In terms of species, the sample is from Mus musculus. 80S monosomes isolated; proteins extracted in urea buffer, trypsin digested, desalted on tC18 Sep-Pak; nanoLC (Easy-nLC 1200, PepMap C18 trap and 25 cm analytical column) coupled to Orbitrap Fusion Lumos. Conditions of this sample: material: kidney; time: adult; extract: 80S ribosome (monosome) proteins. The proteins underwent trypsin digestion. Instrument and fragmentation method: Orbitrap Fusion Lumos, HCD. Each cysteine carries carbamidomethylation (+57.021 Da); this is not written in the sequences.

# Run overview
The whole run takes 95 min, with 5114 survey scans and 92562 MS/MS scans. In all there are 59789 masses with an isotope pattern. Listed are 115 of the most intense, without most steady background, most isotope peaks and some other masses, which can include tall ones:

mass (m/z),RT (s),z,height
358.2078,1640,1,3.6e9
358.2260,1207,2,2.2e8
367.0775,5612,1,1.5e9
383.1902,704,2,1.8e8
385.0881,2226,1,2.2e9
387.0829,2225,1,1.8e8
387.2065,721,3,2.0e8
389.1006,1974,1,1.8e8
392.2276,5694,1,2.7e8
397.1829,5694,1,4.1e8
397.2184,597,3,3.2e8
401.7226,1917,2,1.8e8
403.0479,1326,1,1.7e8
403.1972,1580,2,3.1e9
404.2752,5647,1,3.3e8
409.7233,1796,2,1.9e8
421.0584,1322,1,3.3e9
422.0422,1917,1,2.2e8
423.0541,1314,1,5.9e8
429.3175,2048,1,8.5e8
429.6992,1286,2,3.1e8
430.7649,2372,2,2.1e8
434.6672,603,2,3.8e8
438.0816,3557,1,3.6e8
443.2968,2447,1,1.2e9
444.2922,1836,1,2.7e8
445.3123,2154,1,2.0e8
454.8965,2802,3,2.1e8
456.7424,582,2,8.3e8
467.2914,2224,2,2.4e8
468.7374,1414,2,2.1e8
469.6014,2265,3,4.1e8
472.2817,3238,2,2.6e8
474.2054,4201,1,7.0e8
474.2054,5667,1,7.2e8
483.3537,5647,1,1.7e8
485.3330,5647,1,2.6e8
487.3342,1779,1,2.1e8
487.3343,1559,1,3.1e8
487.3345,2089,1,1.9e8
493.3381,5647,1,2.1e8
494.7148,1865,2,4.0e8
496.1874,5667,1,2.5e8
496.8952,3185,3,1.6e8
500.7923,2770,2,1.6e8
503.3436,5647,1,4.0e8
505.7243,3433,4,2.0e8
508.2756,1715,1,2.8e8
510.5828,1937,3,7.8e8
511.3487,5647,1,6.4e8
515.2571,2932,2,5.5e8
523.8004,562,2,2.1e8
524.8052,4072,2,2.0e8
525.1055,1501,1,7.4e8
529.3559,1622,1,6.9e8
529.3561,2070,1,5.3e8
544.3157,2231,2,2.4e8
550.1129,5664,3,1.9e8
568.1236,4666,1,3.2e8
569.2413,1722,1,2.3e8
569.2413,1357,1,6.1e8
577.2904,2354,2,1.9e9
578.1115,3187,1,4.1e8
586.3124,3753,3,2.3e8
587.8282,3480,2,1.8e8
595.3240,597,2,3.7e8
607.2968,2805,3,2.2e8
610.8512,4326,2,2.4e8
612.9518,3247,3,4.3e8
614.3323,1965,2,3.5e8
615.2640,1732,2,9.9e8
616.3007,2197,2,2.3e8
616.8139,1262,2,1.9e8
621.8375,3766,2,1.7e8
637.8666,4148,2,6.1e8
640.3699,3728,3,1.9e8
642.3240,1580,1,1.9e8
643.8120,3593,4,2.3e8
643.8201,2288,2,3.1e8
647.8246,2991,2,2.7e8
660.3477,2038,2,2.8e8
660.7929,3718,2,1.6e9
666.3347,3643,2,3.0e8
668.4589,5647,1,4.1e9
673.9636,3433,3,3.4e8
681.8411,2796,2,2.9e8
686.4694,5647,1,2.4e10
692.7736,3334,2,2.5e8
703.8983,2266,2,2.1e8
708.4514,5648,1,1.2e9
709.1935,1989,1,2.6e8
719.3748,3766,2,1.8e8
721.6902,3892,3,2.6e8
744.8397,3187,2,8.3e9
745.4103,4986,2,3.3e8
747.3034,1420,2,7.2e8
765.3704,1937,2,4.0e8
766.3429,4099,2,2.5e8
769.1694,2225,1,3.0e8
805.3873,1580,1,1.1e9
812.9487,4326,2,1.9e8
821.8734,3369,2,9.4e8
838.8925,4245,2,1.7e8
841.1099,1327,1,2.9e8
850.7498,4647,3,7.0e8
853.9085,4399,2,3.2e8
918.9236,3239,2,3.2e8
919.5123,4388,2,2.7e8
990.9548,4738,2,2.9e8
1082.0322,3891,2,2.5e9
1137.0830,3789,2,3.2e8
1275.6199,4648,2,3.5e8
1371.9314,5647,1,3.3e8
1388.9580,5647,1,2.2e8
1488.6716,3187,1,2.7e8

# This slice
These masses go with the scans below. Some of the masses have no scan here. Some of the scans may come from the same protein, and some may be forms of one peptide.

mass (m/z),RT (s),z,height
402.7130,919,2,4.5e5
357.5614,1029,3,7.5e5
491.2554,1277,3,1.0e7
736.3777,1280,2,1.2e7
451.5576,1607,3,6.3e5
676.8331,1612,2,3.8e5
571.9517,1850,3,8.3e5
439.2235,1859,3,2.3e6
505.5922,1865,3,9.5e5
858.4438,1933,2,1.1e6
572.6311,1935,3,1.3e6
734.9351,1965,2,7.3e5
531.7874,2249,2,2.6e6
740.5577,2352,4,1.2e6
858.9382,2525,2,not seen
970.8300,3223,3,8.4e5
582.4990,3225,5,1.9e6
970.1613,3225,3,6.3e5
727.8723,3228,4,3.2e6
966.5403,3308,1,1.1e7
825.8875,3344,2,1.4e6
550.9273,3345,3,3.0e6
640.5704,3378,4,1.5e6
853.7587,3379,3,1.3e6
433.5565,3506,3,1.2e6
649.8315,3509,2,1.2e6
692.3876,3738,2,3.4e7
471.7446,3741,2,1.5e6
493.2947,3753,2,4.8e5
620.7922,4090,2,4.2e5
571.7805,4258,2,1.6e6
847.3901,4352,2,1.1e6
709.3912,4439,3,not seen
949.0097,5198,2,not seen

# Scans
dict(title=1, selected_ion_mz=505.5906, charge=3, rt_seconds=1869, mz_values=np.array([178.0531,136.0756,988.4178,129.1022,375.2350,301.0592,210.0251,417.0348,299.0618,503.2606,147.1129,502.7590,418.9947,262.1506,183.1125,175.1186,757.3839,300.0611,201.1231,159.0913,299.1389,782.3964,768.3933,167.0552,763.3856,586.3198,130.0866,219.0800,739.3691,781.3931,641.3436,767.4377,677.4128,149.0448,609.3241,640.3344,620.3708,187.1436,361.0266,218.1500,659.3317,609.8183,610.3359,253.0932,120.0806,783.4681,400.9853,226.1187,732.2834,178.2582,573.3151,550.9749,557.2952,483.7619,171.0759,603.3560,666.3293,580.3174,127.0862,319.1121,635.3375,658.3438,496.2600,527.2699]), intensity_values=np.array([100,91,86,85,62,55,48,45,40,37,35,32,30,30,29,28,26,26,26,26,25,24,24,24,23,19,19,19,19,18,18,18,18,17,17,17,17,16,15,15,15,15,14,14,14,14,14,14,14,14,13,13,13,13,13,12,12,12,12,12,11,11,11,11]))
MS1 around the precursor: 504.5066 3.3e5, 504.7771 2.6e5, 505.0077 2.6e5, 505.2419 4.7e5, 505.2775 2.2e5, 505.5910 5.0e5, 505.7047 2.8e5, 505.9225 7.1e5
Proposed peptide: YYKVDENGK(carb)ISR - low, 40%
From: Ubiquitin-ribosomal protein eS31 fusion protein (Rps27a, P62983), if the peptide is right
What each peak is: 136.0756 is Imm-Y | 175.1186 is y_1 | 262.1506 is y_2 | 299.1389 is a_2 | 375.2350 is y_3 | 586.3198 is y_5-17 | 603.3560 is y_5

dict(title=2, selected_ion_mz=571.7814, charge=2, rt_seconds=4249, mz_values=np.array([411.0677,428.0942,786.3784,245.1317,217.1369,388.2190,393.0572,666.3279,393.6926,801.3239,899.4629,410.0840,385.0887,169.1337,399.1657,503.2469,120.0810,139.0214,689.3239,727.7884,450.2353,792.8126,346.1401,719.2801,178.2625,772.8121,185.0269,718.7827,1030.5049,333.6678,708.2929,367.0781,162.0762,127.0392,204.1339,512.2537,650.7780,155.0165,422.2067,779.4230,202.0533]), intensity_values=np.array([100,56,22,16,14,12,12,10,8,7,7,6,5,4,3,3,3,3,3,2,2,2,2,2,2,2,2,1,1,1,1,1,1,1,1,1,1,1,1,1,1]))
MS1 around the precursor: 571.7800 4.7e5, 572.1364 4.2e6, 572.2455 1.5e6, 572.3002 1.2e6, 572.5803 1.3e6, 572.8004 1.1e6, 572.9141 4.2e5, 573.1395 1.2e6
Proposed peptide: ESFLPFSMGK - high, 90%
From: Cytochrome P450 2J5 (Cyp2j5, O54749) (or a close relative)
What each peak is: 120.0810 is Imm-F | 204.1339 is y_2 | 333.6678 is y_6(2+) | 346.1401 is b_3-18 | 422.2067 is y_4 | 666.3279 is y_6
Apparently also in the isolation window: IMLPWDPSGK (2+, m/z 572.30): 245.1317 is b_2 | 388.2190 is y_4 | 503.2469 is y_5 | 689.3239 is y_6 | 786.3784 is y_7 | 899.4629 is y_8 | 1030.5049 is y_9

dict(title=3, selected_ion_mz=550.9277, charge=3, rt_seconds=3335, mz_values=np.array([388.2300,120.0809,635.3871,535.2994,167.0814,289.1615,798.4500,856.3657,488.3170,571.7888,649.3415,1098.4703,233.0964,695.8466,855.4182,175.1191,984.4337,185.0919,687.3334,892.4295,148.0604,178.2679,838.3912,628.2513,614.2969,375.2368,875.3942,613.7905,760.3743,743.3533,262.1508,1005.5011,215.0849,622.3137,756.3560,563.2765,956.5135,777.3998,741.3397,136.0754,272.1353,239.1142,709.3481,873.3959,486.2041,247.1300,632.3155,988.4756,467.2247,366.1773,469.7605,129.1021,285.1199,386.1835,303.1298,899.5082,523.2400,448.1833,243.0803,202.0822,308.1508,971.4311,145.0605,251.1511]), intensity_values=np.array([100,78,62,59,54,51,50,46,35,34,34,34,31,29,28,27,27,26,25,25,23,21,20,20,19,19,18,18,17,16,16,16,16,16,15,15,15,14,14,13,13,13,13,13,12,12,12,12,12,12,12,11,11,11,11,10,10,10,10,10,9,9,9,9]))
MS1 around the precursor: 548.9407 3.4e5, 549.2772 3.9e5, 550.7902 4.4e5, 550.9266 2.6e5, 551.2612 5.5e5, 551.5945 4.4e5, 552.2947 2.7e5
Proposed peptide: EMFTHLDQNFVNR - very high, 99%
From: Cytochrome P450 2J5 (Cyp2j5, O54749)
What each peak is: 120.0809 is Imm-F | 175.1191 is y_1 | 233.0964 is a_2 | 239.1142 is internal-TH | 243.0803 is b_2-18 | 251.1511 is internal-HL | 272.1353 is y_2-17 | 289.1615 is y_2 | 366.1773 is internal-HLD | 386.1835 is internal-FTH | 388.2300 is y_3 | 467.2247 is internal-THLD | 535.2994 is y_4 | 563.2765 is y_9-17(2+) | 571.7888 is y_9(2+) | 622.3137 is y_10(2+) | 628.2513 is b_5-18 | 632.3155 is y_5-17 | 649.3415 is y_5 | 687.3334 is y_11-17(2+) | 695.8466 is y_11(2+) | 741.3397 is b_6-18 | 760.3743 is y_6-17 | 777.3998 is y_6 | 856.3657 is b_7-18 | 875.3942 is y_7-17 | 892.4295 is y_7 | 988.4756 is y_8-17 | 1098.4703 is b_9-18
Apparently also in the isolation window: SGGTYFLISR (2+, m/z 550.79): 145.0605 is b_2 | 202.0822 is b_3 | 262.1508 is y_2 | 303.1298 is b_4 | 375.2368 is y_3 | 488.3170 is y_4 | 635.3871 is y_5 | 798.4500 is y_6 | 956.5135 is y_8

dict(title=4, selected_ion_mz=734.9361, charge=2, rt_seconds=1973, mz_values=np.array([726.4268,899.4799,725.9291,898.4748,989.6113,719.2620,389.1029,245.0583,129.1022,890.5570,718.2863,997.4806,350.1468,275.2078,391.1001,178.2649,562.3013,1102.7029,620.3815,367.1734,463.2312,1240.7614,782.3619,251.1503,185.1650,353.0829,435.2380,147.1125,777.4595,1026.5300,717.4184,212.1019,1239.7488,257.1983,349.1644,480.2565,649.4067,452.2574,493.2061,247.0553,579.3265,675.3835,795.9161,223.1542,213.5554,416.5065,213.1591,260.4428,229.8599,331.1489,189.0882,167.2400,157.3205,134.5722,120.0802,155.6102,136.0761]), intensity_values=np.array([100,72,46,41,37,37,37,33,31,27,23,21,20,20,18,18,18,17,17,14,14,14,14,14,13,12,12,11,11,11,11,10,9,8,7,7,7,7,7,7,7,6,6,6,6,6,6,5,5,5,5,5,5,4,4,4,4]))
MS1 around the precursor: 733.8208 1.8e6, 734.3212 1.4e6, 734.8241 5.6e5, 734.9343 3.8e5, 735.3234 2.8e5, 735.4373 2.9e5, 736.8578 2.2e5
Proposed peptide: QTHLVLQQFVKK - very high, 99%
From: Cytochrome P450 2J5 (Cyp2j5, O54749)
What each peak is: 120.0802 is Imm-F | 129.1022 is y_1-18 | 147.1125 is y_1 | 185.1650 is internal-LV-28 | 212.1019 is b_2-18 | 213.1591 is internal-LV | 223.1542 is internal-HL-28 | 251.1503 is internal-HL | 257.1983 is y_2-18 | 275.2078 is y_2 | 349.1644 is b_3-18 | 350.1468 is b_3-17 | 367.1734 is b_3 | 463.2312 is b_4-17 | 480.2565 is b_4 | 562.3013 is b_5-17 | 579.3265 is b_5 | 620.3815 is y_10(2+) | 649.4067 is y_5 | 675.3835 is b_6-17 | 725.9291 is parent-18(2+) | 726.4268 is parent-17(2+) | 777.4595 is y_6 | 890.5570 is y_7 | 989.6113 is y_8 | 1102.7029 is y_9 | 1239.7488 is y_10 | 1240.7614 is y_10 M+1

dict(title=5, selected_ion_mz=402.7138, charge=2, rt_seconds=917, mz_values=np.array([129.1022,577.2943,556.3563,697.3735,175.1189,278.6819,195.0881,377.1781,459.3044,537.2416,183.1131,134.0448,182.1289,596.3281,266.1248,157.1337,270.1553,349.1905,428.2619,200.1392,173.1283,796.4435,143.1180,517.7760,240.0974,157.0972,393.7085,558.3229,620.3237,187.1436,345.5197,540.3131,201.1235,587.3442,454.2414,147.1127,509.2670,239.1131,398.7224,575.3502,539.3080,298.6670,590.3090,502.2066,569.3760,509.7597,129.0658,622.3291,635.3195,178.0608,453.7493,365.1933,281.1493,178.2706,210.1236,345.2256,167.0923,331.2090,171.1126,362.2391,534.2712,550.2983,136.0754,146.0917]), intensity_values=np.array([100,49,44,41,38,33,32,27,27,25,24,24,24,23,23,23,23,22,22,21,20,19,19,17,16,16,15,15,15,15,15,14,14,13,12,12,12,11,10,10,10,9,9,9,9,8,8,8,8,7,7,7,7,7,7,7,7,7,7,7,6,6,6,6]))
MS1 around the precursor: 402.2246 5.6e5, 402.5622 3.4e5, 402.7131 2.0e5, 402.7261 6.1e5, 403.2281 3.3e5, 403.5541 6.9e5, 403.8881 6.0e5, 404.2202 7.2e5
Proposed peptide: QVSLSDR - high, 85%
From: Cytochrome P450 2J5 (Cyp2j5, O54749)
What each peak is: 175.1189 is y_1 | 200.1392 is a_2 | 210.1236 is b_2-18 | 377.1781 is y_3 | 393.7085 is parent-18(2+) | 577.2943 is y_5
Apparently also in the isolation window: GVQQVTGHGGLR (3+, m/z 403.55): 157.0972 is b_2 | 345.2256 is y_3 | 539.3080 is y_5 | 596.3281 is y_6 | 697.3735 is y_7 | 796.4435 is y_8

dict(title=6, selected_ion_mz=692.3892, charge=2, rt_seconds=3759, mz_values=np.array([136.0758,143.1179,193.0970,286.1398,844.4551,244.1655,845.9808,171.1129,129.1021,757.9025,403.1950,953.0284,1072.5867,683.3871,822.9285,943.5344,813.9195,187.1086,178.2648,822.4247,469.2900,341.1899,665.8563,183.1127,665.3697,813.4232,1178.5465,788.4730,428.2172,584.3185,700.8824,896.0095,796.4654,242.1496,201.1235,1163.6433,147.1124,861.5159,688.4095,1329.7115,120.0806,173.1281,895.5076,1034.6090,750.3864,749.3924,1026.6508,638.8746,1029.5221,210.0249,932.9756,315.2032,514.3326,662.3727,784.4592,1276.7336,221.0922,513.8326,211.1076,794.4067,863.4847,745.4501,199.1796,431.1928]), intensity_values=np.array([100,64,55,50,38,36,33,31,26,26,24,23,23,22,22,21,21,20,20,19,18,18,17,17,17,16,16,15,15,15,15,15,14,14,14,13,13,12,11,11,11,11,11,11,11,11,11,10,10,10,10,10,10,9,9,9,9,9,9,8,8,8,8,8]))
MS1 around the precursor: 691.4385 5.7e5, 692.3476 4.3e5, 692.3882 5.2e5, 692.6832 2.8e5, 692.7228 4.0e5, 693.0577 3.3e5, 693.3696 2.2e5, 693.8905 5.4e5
Proposed peptide: unassigned

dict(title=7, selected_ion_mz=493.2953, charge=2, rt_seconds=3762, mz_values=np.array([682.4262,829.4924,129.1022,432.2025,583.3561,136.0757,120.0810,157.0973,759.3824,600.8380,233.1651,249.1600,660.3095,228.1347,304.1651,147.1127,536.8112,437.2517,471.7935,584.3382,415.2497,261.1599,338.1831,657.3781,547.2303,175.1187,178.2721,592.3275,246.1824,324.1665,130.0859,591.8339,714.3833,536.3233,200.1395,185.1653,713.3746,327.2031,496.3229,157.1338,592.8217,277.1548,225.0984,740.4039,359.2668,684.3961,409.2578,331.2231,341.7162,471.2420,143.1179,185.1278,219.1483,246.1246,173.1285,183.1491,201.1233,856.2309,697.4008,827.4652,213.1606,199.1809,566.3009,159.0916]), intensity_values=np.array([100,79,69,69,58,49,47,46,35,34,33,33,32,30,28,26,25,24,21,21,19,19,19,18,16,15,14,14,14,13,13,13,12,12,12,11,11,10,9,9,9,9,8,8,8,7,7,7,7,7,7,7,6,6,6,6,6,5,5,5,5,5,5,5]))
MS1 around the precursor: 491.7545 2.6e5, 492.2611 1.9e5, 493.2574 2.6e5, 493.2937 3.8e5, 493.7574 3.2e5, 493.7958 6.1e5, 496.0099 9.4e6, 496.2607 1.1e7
Proposed peptide: (carb)-LFVSHIVK - high, 85%
From: Cytochrome P450 2J5 (Cyp2j5, O54749)
What each peak is: 120.0810 is Imm-F | 129.1022 is a_1 | 130.0859 is y_1-17 | 147.1127 is y_1 | 157.0973 is b_1 | 185.1653 is internal-IV-28 | 213.1606 is internal-IV | 225.0984 is internal-SH | 246.1824 is y_2 | 304.1651 is b_2 | 324.1665 is internal-VSH | 338.1831 is internal-SHI | 341.7162 is y_6(2+) | 359.2668 is y_3 | 415.2497 is y_7(2+) | 437.2517 is internal-VSHI | 496.3229 is y_4 | 583.3561 is y_5 | 682.4262 is y_6 | 740.4039 is b_6 | 829.4924 is y_7

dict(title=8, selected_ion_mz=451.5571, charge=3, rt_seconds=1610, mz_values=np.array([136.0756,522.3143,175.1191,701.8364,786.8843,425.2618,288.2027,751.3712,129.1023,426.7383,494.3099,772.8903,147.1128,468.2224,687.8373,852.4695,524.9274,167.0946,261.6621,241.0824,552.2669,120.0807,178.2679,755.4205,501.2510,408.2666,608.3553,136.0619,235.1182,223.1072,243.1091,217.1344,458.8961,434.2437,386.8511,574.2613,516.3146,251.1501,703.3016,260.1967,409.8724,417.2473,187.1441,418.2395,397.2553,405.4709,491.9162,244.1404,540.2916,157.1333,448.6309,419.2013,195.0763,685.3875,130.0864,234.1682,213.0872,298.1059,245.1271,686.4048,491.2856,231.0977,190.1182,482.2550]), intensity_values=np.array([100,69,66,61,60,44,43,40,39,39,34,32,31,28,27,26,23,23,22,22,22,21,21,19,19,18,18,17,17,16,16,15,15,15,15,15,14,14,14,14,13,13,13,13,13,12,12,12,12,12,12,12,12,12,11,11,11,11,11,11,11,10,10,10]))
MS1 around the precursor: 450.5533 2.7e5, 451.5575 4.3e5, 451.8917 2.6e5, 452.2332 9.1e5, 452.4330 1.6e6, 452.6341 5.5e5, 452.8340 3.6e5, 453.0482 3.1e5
Proposed peptide: EEGGQPFNPHLK - very high, 99%
From: Cytochrome P450 2J5 (Cyp2j5, O54749)
What each peak is: 120.0807 is Imm-F | 129.1023 is y_1-18 | 130.0864 is y_1-17 | 147.1128 is y_1 | 231.0977 is a_2 | 241.0824 is b_2-18 | 260.1967 is y_2 | 298.1059 is b_3-18 | 397.2553 is y_3 | 426.7383 is y_7(2+) | 482.2550 is y_8-17(2+) | 494.3099 is y_4 | 608.3553 is y_5 | 755.4205 is y_6 | 852.4695 is y_7

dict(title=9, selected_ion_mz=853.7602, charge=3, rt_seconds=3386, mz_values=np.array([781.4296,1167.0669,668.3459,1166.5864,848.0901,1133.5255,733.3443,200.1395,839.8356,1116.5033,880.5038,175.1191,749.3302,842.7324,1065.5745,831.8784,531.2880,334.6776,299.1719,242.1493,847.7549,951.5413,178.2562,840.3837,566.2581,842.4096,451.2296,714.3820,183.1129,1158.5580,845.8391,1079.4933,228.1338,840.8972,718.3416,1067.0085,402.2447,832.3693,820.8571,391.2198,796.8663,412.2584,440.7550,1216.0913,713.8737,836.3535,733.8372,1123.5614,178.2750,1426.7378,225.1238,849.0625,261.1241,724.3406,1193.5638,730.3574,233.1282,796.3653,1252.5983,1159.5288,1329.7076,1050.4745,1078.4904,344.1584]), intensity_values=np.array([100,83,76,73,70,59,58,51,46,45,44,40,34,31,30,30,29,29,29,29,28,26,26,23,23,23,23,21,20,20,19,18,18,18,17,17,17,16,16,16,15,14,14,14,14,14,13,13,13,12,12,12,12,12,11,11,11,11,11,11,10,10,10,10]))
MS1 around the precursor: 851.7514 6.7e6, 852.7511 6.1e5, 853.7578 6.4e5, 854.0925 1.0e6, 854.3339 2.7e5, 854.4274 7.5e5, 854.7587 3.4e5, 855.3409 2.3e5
Proposed peptide: QVSLSDRESMPYTNAVIHEVQR - very high, 99%
From: Cytochrome P450 2J5 (Cyp2j5, O54749)
What each peak is: 175.1191 is y_1 | 200.1395 is a_2 | 228.1338 is b_2 | 233.1282 is internal-PY-28 | 261.1241 is internal-PY | 334.6776 is y_5(2+) | 391.2198 is y_6(2+) | 402.2447 is y_3 | 440.7550 is y_7(2+) | 531.2880 is y_4 | 668.3459 is y_5 | 713.8737 is y_12(2+) | 714.3820 is y_12(2+) M+1 | 781.4296 is y_6 | 796.3653 is b_14-17(2+) | 796.8663 is b_14-17(2+) M+1 | 831.8784 is b_15-17(2+) | 840.3837 is b_15(2+) | 847.7549 is parent-18(3+) | 848.0901 is parent-17(3+) | 880.5038 is y_7 | 951.5413 is y_8 | 1065.5745 is y_9 | 1116.5033 is b_10-17 | 1133.5255 is b_10 | 1216.0913 is y_21(2+) | 1426.7378 is y_12

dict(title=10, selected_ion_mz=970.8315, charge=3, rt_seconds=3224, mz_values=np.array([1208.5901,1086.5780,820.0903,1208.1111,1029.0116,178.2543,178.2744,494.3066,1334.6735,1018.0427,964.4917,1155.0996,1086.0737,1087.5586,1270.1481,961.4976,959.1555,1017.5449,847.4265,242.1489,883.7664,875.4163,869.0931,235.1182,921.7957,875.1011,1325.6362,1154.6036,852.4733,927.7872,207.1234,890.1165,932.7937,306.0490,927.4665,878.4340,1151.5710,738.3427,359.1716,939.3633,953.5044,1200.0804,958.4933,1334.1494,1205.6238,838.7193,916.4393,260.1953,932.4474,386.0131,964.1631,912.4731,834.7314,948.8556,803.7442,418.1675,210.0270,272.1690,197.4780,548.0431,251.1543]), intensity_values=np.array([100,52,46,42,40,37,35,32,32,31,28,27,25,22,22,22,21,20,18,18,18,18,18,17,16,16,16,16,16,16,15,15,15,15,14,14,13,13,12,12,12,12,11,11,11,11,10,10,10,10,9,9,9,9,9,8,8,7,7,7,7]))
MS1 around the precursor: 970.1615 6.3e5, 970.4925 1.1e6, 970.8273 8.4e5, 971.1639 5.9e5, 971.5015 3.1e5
Proposed peptide: IQEETHHLVEAIREEGGQPFN(deam)PHLK via the M+1 peak - low, 45%; or IQEETHHLVEAIREEGGQPFNPHLK via the M+2 peak - very low, 30%; or IQEETHHLVEAIREEGGQ(deam)PFNPHLK via the M+1 peak - very low, 10%
From: Cytochrome P450 2J5 (Cyp2j5, O54749)
What each peak is for the leading candidate: 207.1234 is internal-PH-28 | 235.1182 is internal-PH | 242.1489 is b_2 | 260.1953 is y_2 | 494.3066 is y_4 | 738.3427 is b_6 | 847.4265 is y_15(2+) | 875.4163 is b_7 | 890.1165 is y_23(3+) | 927.4665 is b_16-18(2+) | 932.7937 is y_24(3+) | 961.4976 is y_17(2+) | 964.4917 is parent-18(3+) | 1018.0427 is y_18(2+) | 1029.0116 is b_18(2+) | 1086.5780 is y_19(2+) | 1087.5586 is b_9 | 1155.0996 is y_20(2+) | 1200.0804 is b_21-17(2+) | 1205.6238 is y_21(2+) | 1208.5901 is b_21(2+) | 1270.1481 is y_22(2+) | 1325.6362 is b_23(2+) | 1334.6735 is y_23(2+)

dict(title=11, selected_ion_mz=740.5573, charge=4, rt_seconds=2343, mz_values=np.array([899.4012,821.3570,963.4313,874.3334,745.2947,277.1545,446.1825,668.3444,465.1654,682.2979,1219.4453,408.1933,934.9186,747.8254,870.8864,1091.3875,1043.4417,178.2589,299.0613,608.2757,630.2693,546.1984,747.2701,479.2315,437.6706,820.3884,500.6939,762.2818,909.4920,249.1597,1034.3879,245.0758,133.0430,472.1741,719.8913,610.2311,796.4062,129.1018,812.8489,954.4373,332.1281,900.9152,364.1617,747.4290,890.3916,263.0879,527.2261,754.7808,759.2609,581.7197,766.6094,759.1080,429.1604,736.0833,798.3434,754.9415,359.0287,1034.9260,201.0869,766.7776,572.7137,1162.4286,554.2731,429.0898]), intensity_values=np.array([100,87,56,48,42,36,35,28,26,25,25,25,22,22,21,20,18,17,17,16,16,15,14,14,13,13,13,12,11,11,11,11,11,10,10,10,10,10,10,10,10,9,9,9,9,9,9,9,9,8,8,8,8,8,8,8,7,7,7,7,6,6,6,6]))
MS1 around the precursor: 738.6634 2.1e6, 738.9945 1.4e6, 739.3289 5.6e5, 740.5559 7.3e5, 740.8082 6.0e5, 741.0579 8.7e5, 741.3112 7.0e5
Proposed peptide: RECPSDECGAGVFMGSHFDRHYCGK - very high, 99%
From: Ubiquitin-ribosomal protein eS31 fusion protein (Rps27a, P62983)
What each peak is: 129.1018 is y_1-18 | 133.0430 is Imm-C(cam) | 245.0758 is internal-DE | 364.1617 is y_3 | 429.1604 is b_3-17 | 437.6706 is b_7(2+) | 446.1825 is b_3 | 527.2261 is y_4 | 546.1984 is b_9(2+) | 572.7137 is b_10-18(2+) | 581.7197 is b_10(2+) | 610.2311 is b_11(2+) | 630.2693 is b_5 | 682.2979 is y_11(2+) | 745.2947 is b_6 | 747.8254 is y_12(2+) | 812.8489 is y_13-17(2+) | 820.3884 is y_6 | 821.3570 is y_13(2+) | 870.8864 is y_14(2+) | 874.3334 is b_7 | 890.3916 is y_15-18(2+) | 899.4012 is y_15(2+) | 934.9186 is y_16(2+) | 954.4373 is y_17-18(2+) | 963.4313 is y_17(2+) | 1034.9260 is y_18-17(2+) | 1043.4417 is y_18(2+) | 1091.3875 is b_9 | 1162.4286 is b_10 | 1219.4453 is b_11

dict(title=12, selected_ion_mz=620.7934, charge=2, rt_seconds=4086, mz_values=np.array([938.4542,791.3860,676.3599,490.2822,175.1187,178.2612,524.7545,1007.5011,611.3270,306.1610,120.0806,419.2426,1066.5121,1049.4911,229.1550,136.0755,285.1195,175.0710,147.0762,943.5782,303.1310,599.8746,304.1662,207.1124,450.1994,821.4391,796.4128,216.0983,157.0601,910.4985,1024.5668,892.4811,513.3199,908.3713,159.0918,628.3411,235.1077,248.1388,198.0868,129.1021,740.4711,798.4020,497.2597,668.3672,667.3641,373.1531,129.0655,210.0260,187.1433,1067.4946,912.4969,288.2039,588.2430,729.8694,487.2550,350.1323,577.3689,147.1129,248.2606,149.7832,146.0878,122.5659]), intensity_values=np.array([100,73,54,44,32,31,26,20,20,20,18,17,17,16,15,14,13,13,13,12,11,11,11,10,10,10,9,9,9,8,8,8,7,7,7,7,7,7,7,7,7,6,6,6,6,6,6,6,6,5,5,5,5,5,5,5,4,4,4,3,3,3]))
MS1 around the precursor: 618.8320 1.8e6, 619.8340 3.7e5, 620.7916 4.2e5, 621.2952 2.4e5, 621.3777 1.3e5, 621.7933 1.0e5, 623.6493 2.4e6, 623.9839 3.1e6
Proposed peptide: SSQFDWALMR - very high, 99%
From: Leucine-rich PPR motif-containing protein, mitochondrial (Lrpprc, Q6PB66)
What each peak is: 120.0806 is Imm-F | 147.0762 is a_2 | 157.0601 is b_2-18 | 159.0918 is Imm-W | 175.0710 is b_2 | 175.1187 is y_1 | 198.0868 is internal-SQ-18 | 216.0983 is internal-SQ | 285.1195 is b_3-18 | 303.1310 is b_3 | 306.1610 is y_2 | 373.1531 is internal-DWA | 419.2426 is y_3 | 450.1994 is b_4 | 490.2822 is y_4 | 524.7545 is y_8-18(2+) | 676.3599 is y_5 | 791.3860 is y_6 | 938.4542 is y_7 | 1049.4911 is y_8-17 | 1066.5121 is y_8

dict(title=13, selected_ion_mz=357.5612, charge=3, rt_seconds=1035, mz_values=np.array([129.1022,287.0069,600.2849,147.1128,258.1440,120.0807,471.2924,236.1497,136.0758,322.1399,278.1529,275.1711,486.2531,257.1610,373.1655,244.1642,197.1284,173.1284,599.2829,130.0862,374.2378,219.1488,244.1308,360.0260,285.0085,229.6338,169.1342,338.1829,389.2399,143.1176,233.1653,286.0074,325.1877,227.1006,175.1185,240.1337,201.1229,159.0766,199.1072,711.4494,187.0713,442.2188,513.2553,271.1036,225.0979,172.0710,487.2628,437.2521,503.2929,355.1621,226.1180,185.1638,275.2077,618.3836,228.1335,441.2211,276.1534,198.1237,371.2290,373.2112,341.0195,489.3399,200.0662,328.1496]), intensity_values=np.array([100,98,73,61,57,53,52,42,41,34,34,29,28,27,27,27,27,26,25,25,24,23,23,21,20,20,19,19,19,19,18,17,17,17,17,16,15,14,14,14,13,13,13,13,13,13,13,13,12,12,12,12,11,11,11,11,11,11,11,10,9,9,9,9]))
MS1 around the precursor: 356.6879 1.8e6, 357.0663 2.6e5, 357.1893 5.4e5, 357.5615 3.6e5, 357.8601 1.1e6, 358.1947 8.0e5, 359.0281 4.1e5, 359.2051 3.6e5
Proposed peptide: LFVSHIVKK - high, 90%
From: Cytochrome P450 2J5 (Cyp2j5, O54749)
What each peak is: 120.0807 is Imm-F | 129.1022 is y_1-18 | 130.0862 is y_1-17 | 147.1128 is y_1 | 233.1653 is a_2 | 275.2077 is y_2 | 711.4494 is y_6

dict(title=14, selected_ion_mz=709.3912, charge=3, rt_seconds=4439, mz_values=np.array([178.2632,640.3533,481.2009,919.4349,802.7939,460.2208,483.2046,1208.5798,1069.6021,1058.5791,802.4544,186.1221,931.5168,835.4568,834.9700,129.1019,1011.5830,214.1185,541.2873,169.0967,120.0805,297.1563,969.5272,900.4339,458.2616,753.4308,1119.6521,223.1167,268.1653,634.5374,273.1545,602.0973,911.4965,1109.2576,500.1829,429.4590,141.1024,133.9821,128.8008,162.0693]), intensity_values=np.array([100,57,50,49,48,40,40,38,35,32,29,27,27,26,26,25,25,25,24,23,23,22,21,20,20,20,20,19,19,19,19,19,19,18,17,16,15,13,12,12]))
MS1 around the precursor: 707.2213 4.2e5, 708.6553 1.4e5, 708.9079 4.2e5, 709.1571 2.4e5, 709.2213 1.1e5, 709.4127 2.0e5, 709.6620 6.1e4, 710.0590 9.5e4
Proposed peptide: TKDLPITEAVFSALVTGHAR - high, 90%
From: Leucine-rich PPR motif-containing protein, mitochondrial (Lrpprc, Q6PB66)
What each peak is: 120.0805 is Imm-F | 458.2616 is b_4 | 541.2873 is y_5 | 640.3533 is y_6 | 753.4308 is y_7 | 834.9700 is y_16(2+) | 835.4568 is b_16-17(2+) | 911.4965 is y_9 | 969.5272 is b_9 | 1058.5791 is y_10

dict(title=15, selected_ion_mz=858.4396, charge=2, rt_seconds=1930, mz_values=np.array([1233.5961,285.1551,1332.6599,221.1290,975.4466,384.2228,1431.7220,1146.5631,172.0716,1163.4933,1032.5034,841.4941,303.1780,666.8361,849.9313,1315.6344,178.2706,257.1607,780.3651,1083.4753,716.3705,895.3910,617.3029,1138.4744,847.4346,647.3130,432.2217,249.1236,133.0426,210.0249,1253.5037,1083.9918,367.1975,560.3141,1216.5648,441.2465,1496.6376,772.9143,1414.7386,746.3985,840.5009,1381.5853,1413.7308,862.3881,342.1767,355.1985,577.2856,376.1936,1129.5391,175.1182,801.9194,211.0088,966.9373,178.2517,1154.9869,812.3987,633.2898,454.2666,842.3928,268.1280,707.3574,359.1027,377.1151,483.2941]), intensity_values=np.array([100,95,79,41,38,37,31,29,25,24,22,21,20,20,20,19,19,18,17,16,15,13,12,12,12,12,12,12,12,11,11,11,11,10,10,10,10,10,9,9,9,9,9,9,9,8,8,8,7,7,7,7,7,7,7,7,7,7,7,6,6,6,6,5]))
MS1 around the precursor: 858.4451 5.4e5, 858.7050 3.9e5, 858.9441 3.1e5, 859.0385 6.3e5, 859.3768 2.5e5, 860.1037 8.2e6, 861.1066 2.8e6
Proposed peptide: NGLVVSNGQTWKEQR - very high, 99%
From: Cytochrome P450 2J5 (Cyp2j5, O54749)
What each peak is: 172.0716 is b_2 | 175.1182 is y_1 | 257.1607 is a_3 | 268.1280 is b_3-17 | 285.1551 is b_3 | 303.1780 is y_2 | 367.1975 is b_4-17 | 384.2228 is b_4 | 432.2217 is y_3 | 483.2941 is b_5 | 560.3141 is y_4 | 617.3029 is y_10(2+) | 666.8361 is y_11(2+) | 707.3574 is b_13(2+) | 716.3705 is y_12(2+) | 746.3985 is y_5 | 772.9143 is y_13(2+) | 847.4346 is y_6 | 849.9313 is parent-17(2+) | 1032.5034 is y_8 | 1129.5391 is y_9-17 | 1146.5631 is y_9 | 1216.5648 is y_10-17 | 1233.5961 is y_10 | 1315.6344 is y_11-17 | 1332.6599 is y_11 | 1413.7308 is b_13 | 1414.7386 is b_13 M+1 | 1431.7220 is y_12
Apparently also in the isolation window: TFCSEPEKVDKDNEDFQESNR (3+, m/z 858.70): 249.1236 is b_2 | 376.1936 is y_3 | 633.2898 is y_5 | 780.3651 is y_6 | 895.3910 is y_7 | 1138.4744 is y_9 | 1253.5037 is y_10

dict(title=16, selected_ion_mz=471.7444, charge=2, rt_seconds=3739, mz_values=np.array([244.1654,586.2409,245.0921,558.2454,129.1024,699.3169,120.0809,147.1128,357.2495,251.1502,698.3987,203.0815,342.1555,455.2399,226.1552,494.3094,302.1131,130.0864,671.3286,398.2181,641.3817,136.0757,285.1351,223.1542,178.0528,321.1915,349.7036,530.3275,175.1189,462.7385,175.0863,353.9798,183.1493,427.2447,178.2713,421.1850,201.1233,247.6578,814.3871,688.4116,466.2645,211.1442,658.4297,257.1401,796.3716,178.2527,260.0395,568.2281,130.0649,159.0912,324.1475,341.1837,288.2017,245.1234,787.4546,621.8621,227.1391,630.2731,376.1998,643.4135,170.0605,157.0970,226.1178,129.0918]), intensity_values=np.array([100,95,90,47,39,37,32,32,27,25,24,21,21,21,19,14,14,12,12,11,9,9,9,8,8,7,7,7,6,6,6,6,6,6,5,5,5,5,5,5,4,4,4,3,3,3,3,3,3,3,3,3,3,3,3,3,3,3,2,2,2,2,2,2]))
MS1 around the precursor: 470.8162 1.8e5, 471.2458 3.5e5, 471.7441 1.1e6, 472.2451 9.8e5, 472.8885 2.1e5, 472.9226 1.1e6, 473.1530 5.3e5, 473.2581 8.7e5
Proposed peptide: FN(-nh3)GFHLPK - moderate, 75%
From: Cytochrome P450 2J5 (Cyp2j5, O54749), if the peptide is right
What each peak is: 120.0809 is Imm-F | 129.1024 is y_1-18 | 130.0864 is y_1-17 | 147.1128 is y_1 | 183.1493 is internal-LP-28 | 211.1442 is internal-LP | 223.1542 is internal-HL-28 | 226.1552 is y_2-18 | 227.1391 is y_2-17 | 244.1654 is y_2 | 245.0921 is b_2 | 247.6578 is y_4(2+) | 251.1502 is internal-HL | 257.1401 is internal-FH-28 | 285.1351 is internal-FH | 302.1131 is b_3 | 321.1915 is y_5(2+) | 342.1555 is internal-GFH | 349.7036 is y_6(2+) | 357.2495 is y_3 | 398.2181 is internal-FHL | 455.2399 is internal-GFHL | 462.7385 is parent-18(2+) | 494.3094 is y_4 | 558.2454 is a_5 | 568.2281 is b_5-18 | 586.2409 is b_5 | 641.3817 is y_5 | 698.3987 is y_6 | 796.3716 is b_7

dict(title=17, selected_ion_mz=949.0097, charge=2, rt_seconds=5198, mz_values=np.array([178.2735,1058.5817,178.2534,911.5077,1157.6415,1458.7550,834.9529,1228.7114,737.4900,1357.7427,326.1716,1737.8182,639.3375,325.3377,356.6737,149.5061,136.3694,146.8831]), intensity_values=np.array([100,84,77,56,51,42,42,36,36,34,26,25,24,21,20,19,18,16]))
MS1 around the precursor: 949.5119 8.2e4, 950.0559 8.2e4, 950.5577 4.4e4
Compared with scan 14, the neutral mass is about 229.15 Da lighter. Shared peaks include scan 14's y_9, y_10 and y_16(2+).
Proposed peptide: DLPITEAVFSALVTGHAR - high, 90%
From: Leucine-rich PPR motif-containing protein, mitochondrial (Lrpprc, Q6PB66)
What each peak is: 326.1716 is b_3 | 834.9529 is y_16(2+) | 911.5077 is y_9 | 1058.5817 is y_10 | 1157.6415 is y_11 | 1357.7427 is y_13 | 1458.7550 is y_14

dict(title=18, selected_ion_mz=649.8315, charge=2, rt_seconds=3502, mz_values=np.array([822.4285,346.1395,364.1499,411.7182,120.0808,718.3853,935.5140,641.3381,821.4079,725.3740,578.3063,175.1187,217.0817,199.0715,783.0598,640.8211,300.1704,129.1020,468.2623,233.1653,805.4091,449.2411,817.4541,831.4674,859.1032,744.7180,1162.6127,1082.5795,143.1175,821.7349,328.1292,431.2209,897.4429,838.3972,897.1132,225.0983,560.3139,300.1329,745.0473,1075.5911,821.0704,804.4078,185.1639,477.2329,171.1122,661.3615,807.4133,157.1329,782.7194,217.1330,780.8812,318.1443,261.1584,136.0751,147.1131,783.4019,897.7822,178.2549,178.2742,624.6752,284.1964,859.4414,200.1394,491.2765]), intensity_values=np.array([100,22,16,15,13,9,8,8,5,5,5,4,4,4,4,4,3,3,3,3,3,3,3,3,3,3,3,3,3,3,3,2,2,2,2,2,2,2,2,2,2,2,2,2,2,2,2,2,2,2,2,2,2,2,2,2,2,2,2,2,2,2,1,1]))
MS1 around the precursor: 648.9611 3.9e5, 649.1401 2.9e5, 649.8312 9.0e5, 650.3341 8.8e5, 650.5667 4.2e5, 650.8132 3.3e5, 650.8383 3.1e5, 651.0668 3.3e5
Against scan 2, the neutral mass is about 156.10 Da heavier. Moved by the same mass, divided by the ion's charge: that scan's y_4 to 578.3063 (y_5 here), y_6 to 822.4285 (y_7 here), y_6(2+) to 411.7182 (y_7(2+) here).
Proposed peptide: ESFLPFSMGKR - very high, 99%
From: Cytochrome P450 2J5 (Cyp2j5, O54749) (or a close relative)
What each peak is: 120.0808 is Imm-F | 175.1187 is y_1 | 199.0715 is b_2-18 | 217.0817 is b_2 | 233.1653 is internal-FL-28 | 261.1584 is internal-FL | 346.1395 is b_3-18 | 364.1499 is b_3 | 411.7182 is y_7(2+) | 449.2411 is a_4 | 468.2623 is y_8(2+) | 477.2329 is b_4 | 491.2765 is y_4 | 578.3063 is y_5 | 640.8211 is parent-18(2+) | 725.3740 is y_6 | 805.4091 is y_7-17 | 822.4285 is y_7 | 935.5140 is y_8 | 1082.5795 is y_9

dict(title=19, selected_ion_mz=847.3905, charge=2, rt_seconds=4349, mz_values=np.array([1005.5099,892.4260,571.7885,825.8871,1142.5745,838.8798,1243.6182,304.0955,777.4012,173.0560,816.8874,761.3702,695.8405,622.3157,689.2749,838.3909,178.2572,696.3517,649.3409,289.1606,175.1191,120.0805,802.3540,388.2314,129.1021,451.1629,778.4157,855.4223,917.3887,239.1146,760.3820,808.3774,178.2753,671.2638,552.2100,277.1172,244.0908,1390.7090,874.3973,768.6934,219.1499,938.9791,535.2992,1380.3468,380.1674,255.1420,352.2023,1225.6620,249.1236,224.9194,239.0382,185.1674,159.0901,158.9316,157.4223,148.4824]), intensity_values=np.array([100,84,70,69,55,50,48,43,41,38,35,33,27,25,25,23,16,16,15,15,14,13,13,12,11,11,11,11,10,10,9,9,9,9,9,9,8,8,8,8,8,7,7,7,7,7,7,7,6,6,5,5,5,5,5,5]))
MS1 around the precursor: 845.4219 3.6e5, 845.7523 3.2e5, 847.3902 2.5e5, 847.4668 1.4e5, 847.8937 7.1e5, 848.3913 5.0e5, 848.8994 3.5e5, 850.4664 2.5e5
Compared with scan 3, this peptide measures about 43.01 Da heavier. The peaks in common include scan 3's y_3, y_4, y_5, y_6, y_7, y_9(2+), y_10(2+) and y_11(2+).
Proposed peptide: (carb)-EMFTHLDQNFVNR - high, 90%
From: Cytochrome P450 2J5 (Cyp2j5, O54749)
What each peak is: 120.0805 is Imm-F | 173.0560 is b_1 | 175.1191 is y_1 | 239.1146 is internal-TH | 244.0908 is internal-DQ | 249.1236 is internal-FT | 289.1606 is y_2 | 304.0955 is b_2 | 388.2314 is y_3 | 451.1629 is b_3 | 535.2992 is y_4 | 552.2100 is b_4 | 571.7885 is y_9(2+) | 622.3157 is y_10(2+) | 649.3409 is y_5 | 671.2638 is b_5-18 | 689.2749 is b_5 | 695.8405 is y_11(2+) | 760.3820 is y_6-17 | 761.3702 is y_12(2+) | 777.4012 is y_6 | 802.3540 is b_6 | 838.3909 is parent-18(2+) | 838.8798 is parent-17(2+) | 892.4260 is y_7 | 917.3887 is b_7 | 1005.5099 is y_8 | 1142.5745 is y_9 | 1243.6182 is y_10 | 1390.7090 is y_11

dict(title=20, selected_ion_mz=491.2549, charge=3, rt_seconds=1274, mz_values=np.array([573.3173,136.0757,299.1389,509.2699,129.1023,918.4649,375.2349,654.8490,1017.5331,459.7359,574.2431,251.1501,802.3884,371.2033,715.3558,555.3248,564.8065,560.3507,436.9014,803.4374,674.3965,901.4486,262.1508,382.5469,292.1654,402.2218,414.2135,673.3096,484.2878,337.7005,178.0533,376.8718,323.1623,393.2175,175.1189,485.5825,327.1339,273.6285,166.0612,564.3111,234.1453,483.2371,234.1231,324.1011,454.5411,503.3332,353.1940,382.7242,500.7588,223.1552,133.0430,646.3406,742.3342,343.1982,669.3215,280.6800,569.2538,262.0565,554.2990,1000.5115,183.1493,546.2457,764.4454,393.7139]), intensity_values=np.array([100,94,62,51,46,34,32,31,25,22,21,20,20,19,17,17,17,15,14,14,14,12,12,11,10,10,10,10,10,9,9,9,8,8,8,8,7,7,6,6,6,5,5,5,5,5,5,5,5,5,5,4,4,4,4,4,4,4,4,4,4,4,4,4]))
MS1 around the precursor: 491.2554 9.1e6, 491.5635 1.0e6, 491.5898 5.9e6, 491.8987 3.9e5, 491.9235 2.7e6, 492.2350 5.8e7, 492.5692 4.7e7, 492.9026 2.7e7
Proposed peptide: YYKVDENGKISR - very high, 99%
From: Ubiquitin-ribosomal protein eS31 fusion protein (Rps27a, P62983)
What each peak is: 136.0757 is Imm-Y | 175.1189 is y_1 | 262.1508 is y_2 | 280.6800 is y_5(2+) | 292.1654 is internal-YK | 299.1389 is a_2 | 327.1339 is b_2 | 337.7005 is y_6(2+) | 343.1982 is internal-KVD | 375.2349 is y_3 | 382.5469 is y_10(3+) | 393.2175 is y_7-18(2+) | 402.2218 is y_7(2+) | 436.9014 is y_11(3+) | 459.7359 is y_8(2+) | 485.5825 is parent-17(3+) | 500.7588 is y_9-17(2+) | 503.3332 is y_4 | 509.2699 is y_9(2+) | 554.2990 is b_4 | 560.3507 is y_5 | 564.3111 is y_10-18(2+) | 564.8065 is y_10-17(2+) | 573.3173 is y_10(2+) | 646.3406 is y_11-17(2+) | 654.8490 is y_11(2+) | 669.3215 is b_5 | 674.3965 is y_6 | 803.4374 is y_7 | 918.4649 is y_8 | 1000.5115 is y_9-17 | 1017.5331 is y_9

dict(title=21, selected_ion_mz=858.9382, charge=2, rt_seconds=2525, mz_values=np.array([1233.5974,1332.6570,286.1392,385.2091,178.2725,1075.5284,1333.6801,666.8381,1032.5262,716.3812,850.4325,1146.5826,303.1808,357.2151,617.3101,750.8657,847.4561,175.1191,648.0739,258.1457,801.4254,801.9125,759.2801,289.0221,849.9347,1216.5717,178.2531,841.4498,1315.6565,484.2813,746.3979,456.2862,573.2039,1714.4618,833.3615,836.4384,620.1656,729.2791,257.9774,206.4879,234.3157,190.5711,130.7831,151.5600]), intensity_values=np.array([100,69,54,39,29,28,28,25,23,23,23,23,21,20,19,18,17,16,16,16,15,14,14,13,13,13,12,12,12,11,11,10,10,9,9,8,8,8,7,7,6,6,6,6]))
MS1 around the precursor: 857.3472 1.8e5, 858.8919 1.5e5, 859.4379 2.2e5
Relative to scan 15, the neutral mass is about 1.00 Da heavier. Shared peaks include that scan's y_5, y_8, y_9, y_10, y_10(2+), y_11, y_11(2+) and y_12(2+). Moved by the same mass: scan 15's b_5 to 484.2813.
Proposed peptide: N(deam)GLVVSNGQTWKEQR - very high, 98%
From: Cytochrome P450 2J5 (Cyp2j5, O54749)
What each peak is: 175.1191 is y_1 | 258.1457 is a_3 | 286.1392 is b_3 | 303.1808 is y_2 | 357.2151 is a_4 | 385.2091 is b_4 | 456.2862 is a_5 | 484.2813 is b_5 | 617.3101 is y_10(2+) | 666.8381 is y_11(2+) | 716.3812 is y_12(2+) | 746.3979 is y_5 | 801.4254 is y_14(2+) | 847.4561 is y_6 | 849.9347 is parent-18(2+) | 850.4325 is parent-17(2+) | 1032.5262 is y_8 | 1146.5826 is y_9 | 1216.5717 is y_10-17 | 1233.5974 is y_10 | 1315.6565 is y_11-17 | 1332.6570 is y_11

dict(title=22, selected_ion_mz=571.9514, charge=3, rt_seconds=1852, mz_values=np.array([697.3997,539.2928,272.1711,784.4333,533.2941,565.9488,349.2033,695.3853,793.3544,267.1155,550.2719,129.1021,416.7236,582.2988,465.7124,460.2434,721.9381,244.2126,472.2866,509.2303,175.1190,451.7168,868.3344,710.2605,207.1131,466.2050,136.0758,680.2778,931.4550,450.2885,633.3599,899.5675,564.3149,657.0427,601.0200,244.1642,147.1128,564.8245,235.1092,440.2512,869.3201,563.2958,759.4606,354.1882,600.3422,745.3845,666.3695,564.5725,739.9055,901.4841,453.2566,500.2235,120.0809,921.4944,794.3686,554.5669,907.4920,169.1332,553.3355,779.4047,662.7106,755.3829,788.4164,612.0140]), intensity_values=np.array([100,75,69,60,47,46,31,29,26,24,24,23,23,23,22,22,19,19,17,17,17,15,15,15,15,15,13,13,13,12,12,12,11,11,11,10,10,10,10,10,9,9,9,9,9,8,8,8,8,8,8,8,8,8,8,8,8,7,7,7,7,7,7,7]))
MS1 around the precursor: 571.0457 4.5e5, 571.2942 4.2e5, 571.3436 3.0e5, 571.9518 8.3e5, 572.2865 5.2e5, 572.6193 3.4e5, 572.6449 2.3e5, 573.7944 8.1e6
Proposed peptide: RQS(ph)VELHSPQSLPR - high, 95%
From: Aquaporin-2 (Aqp2, P56402)
What each peak is: 175.1190 is y_1 | 267.1155 is b_4-18(2+) | 272.1711 is y_2 | 349.2033 is y_6(2+) | 354.1882 is b_3-98 | 416.7236 is b_7-98(2+) | 453.2566 is b_4-98 | 460.2434 is b_8-98(2+) | 465.7124 is b_7(2+) | 472.2866 is y_4 | 500.2235 is b_8-18(2+) | 509.2303 is b_8(2+) | 539.2928 is parent-98(3+) | 565.9488 is parent-18(3+) | 582.2988 is b_5-98 | 600.3422 is y_5 | 680.2778 is b_5 | 695.3853 is b_6-98 | 697.3997 is y_6 | 784.4333 is y_7 | 793.3544 is b_6 | 921.4944 is y_8

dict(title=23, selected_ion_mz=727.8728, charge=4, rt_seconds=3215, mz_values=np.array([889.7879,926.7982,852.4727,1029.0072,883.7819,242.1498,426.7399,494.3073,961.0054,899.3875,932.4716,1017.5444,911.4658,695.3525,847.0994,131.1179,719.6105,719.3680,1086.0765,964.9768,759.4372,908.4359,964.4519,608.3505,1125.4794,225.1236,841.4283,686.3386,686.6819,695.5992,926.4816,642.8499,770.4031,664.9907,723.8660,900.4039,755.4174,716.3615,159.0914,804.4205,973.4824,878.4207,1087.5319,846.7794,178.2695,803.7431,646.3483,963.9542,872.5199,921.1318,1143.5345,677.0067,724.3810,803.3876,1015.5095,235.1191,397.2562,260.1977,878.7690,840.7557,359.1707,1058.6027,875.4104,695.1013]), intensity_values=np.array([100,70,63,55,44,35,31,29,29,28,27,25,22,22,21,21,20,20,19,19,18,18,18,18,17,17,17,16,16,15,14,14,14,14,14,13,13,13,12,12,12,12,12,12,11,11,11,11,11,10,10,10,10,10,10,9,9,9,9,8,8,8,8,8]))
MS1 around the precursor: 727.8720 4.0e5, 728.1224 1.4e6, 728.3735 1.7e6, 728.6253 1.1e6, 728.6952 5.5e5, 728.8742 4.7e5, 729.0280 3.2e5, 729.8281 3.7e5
Against scan 8, the neutral mass is about 1555.81 Da heavier. Recurring here: that scan's y_2, y_3, y_4, y_5, y_6, y_7 and y_7(2+).
Proposed peptide: IQEETHHLVEAIREEGGQPFNPHLK - very high, 99%
From: Cytochrome P450 2J5 (Cyp2j5, O54749)
What each peak is: 225.1236 is b_2-17 | 235.1191 is internal-PH | 242.1498 is b_2 | 260.1977 is y_2 | 359.1707 is internal-PFN | 397.2562 is y_3 | 426.7399 is y_7(2+) | 494.3073 is y_4 | 608.3505 is y_5 | 686.3386 is b_18(3+) | 724.3810 is y_19(3+) | 755.4174 is y_6 | 770.4031 is b_13-17(2+) | 803.7431 is y_21(3+) | 846.7794 is y_22(3+) | 852.4727 is y_7 | 875.4104 is b_7 | 883.7819 is b_23(3+) | 889.7879 is y_23(3+) | 911.4658 is y_16(2+) | 932.4716 is y_24(3+) | 961.0054 is y_17(2+) | 964.9768 is b_17(2+) | 1017.5444 is y_18(2+) | 1029.0072 is b_18(2+) | 1086.0765 is y_19(2+) | 1087.5319 is b_9

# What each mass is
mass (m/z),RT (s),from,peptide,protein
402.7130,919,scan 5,QVSLSDR,Cyp2j5
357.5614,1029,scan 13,LFVSHIVKK,Cyp2j5
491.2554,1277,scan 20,YYKVDENGKISR,Rps27a
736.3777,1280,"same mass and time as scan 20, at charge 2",YYKVDENGKISR,Rps27a
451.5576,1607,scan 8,EEGGQPFNPHLK,Cyp2j5
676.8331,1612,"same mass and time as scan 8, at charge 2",EEGGQPFNPHLK,Cyp2j5
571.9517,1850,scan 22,RQS(ph)VELHSPQSLPR,Aqp2
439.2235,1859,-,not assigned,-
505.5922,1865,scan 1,YYKVDENGK(carb)ISR (only a guess),"Rps27a, if the peptide is right"
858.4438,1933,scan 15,NGLVVSNGQTWKEQR,Cyp2j5
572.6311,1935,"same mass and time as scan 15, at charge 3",NGLVVSNGQTWKEQR,Cyp2j5
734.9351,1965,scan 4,QTHLVLQQFVKK,Cyp2j5
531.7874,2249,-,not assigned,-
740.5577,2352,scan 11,RECPSDECGAGVFMGSHFDRHYCGK,Rps27a
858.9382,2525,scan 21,N(deam)GLVVSNGQTWKEQR,Cyp2j5
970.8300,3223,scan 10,IQEETHHLVEAIREEGGQPFN(deam)PHLK via the M+1 peak (uncertain),Cyp2j5
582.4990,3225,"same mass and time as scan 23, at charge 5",IQEETHHLVEAIREEGGQPFNPHLK,Cyp2j5
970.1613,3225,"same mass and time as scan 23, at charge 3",IQEETHHLVEAIREEGGQPFNPHLK,Cyp2j5
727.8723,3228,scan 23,IQEETHHLVEAIREEGGQPFNPHLK,Cyp2j5
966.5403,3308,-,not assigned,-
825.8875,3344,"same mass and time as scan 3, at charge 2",EMFTHLDQNFVNR,Cyp2j5
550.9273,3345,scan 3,EMFTHLDQNFVNR,Cyp2j5
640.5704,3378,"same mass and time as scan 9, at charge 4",QVSLSDRESMPYTNAVIHEVQR,Cyp2j5
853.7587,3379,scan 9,QVSLSDRESMPYTNAVIHEVQR,Cyp2j5
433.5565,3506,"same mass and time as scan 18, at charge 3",ESFLPFSMGKR,Cyp2j5 (or a close relative)
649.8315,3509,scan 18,ESFLPFSMGKR,Cyp2j5 (or a close relative)
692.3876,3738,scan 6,not assigned,-
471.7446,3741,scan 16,FN(-nh3)GFHLPK (uncertain),"Cyp2j5, if the peptide is right"
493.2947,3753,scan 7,(carb)-LFVSHIVK,Cyp2j5
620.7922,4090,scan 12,SSQFDWALMR,Lrpprc
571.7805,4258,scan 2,ESFLPFSMGK,Cyp2j5 (or a close relative)
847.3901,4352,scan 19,(carb)-EMFTHLDQNFVNR,Cyp2j5
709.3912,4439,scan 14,TKDLPITEAVFSALVTGHAR,Lrpprc
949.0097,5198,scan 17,DLPITEAVFSALVTGHAR,Lrpprc

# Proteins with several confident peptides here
- Scans 2, 3, 4, 5, 7, 8, 9, 10, 13, 15, 18, 19, 21 and 23: 11 peptides of Cytochrome P450 2J5 (Cyp2j5, O54749). These scans cover residues 63-74, 99-111, 124-138, 159-183, 256-264, 349-370 and 435-445 of its 501 residues. 2 of the peptides could also come from a close relative. Scan 16 may belong here too.
- Scans 11 and 20: 2 peptides of Ubiquitin-ribosomal protein eS31 fusion protein (Rps27a, P62983). These scans cover residues 105-116 and 119-143 of its 156 residues. Scan 1 may belong here too.
- Scans 12, 14 and 17: 3 peptides of Leucine-rich PPR motif-containing protein, mitochondrial (Lrpprc, Q6PB66). These scans cover residues 79-88 and 224-243 of its 1392 residues.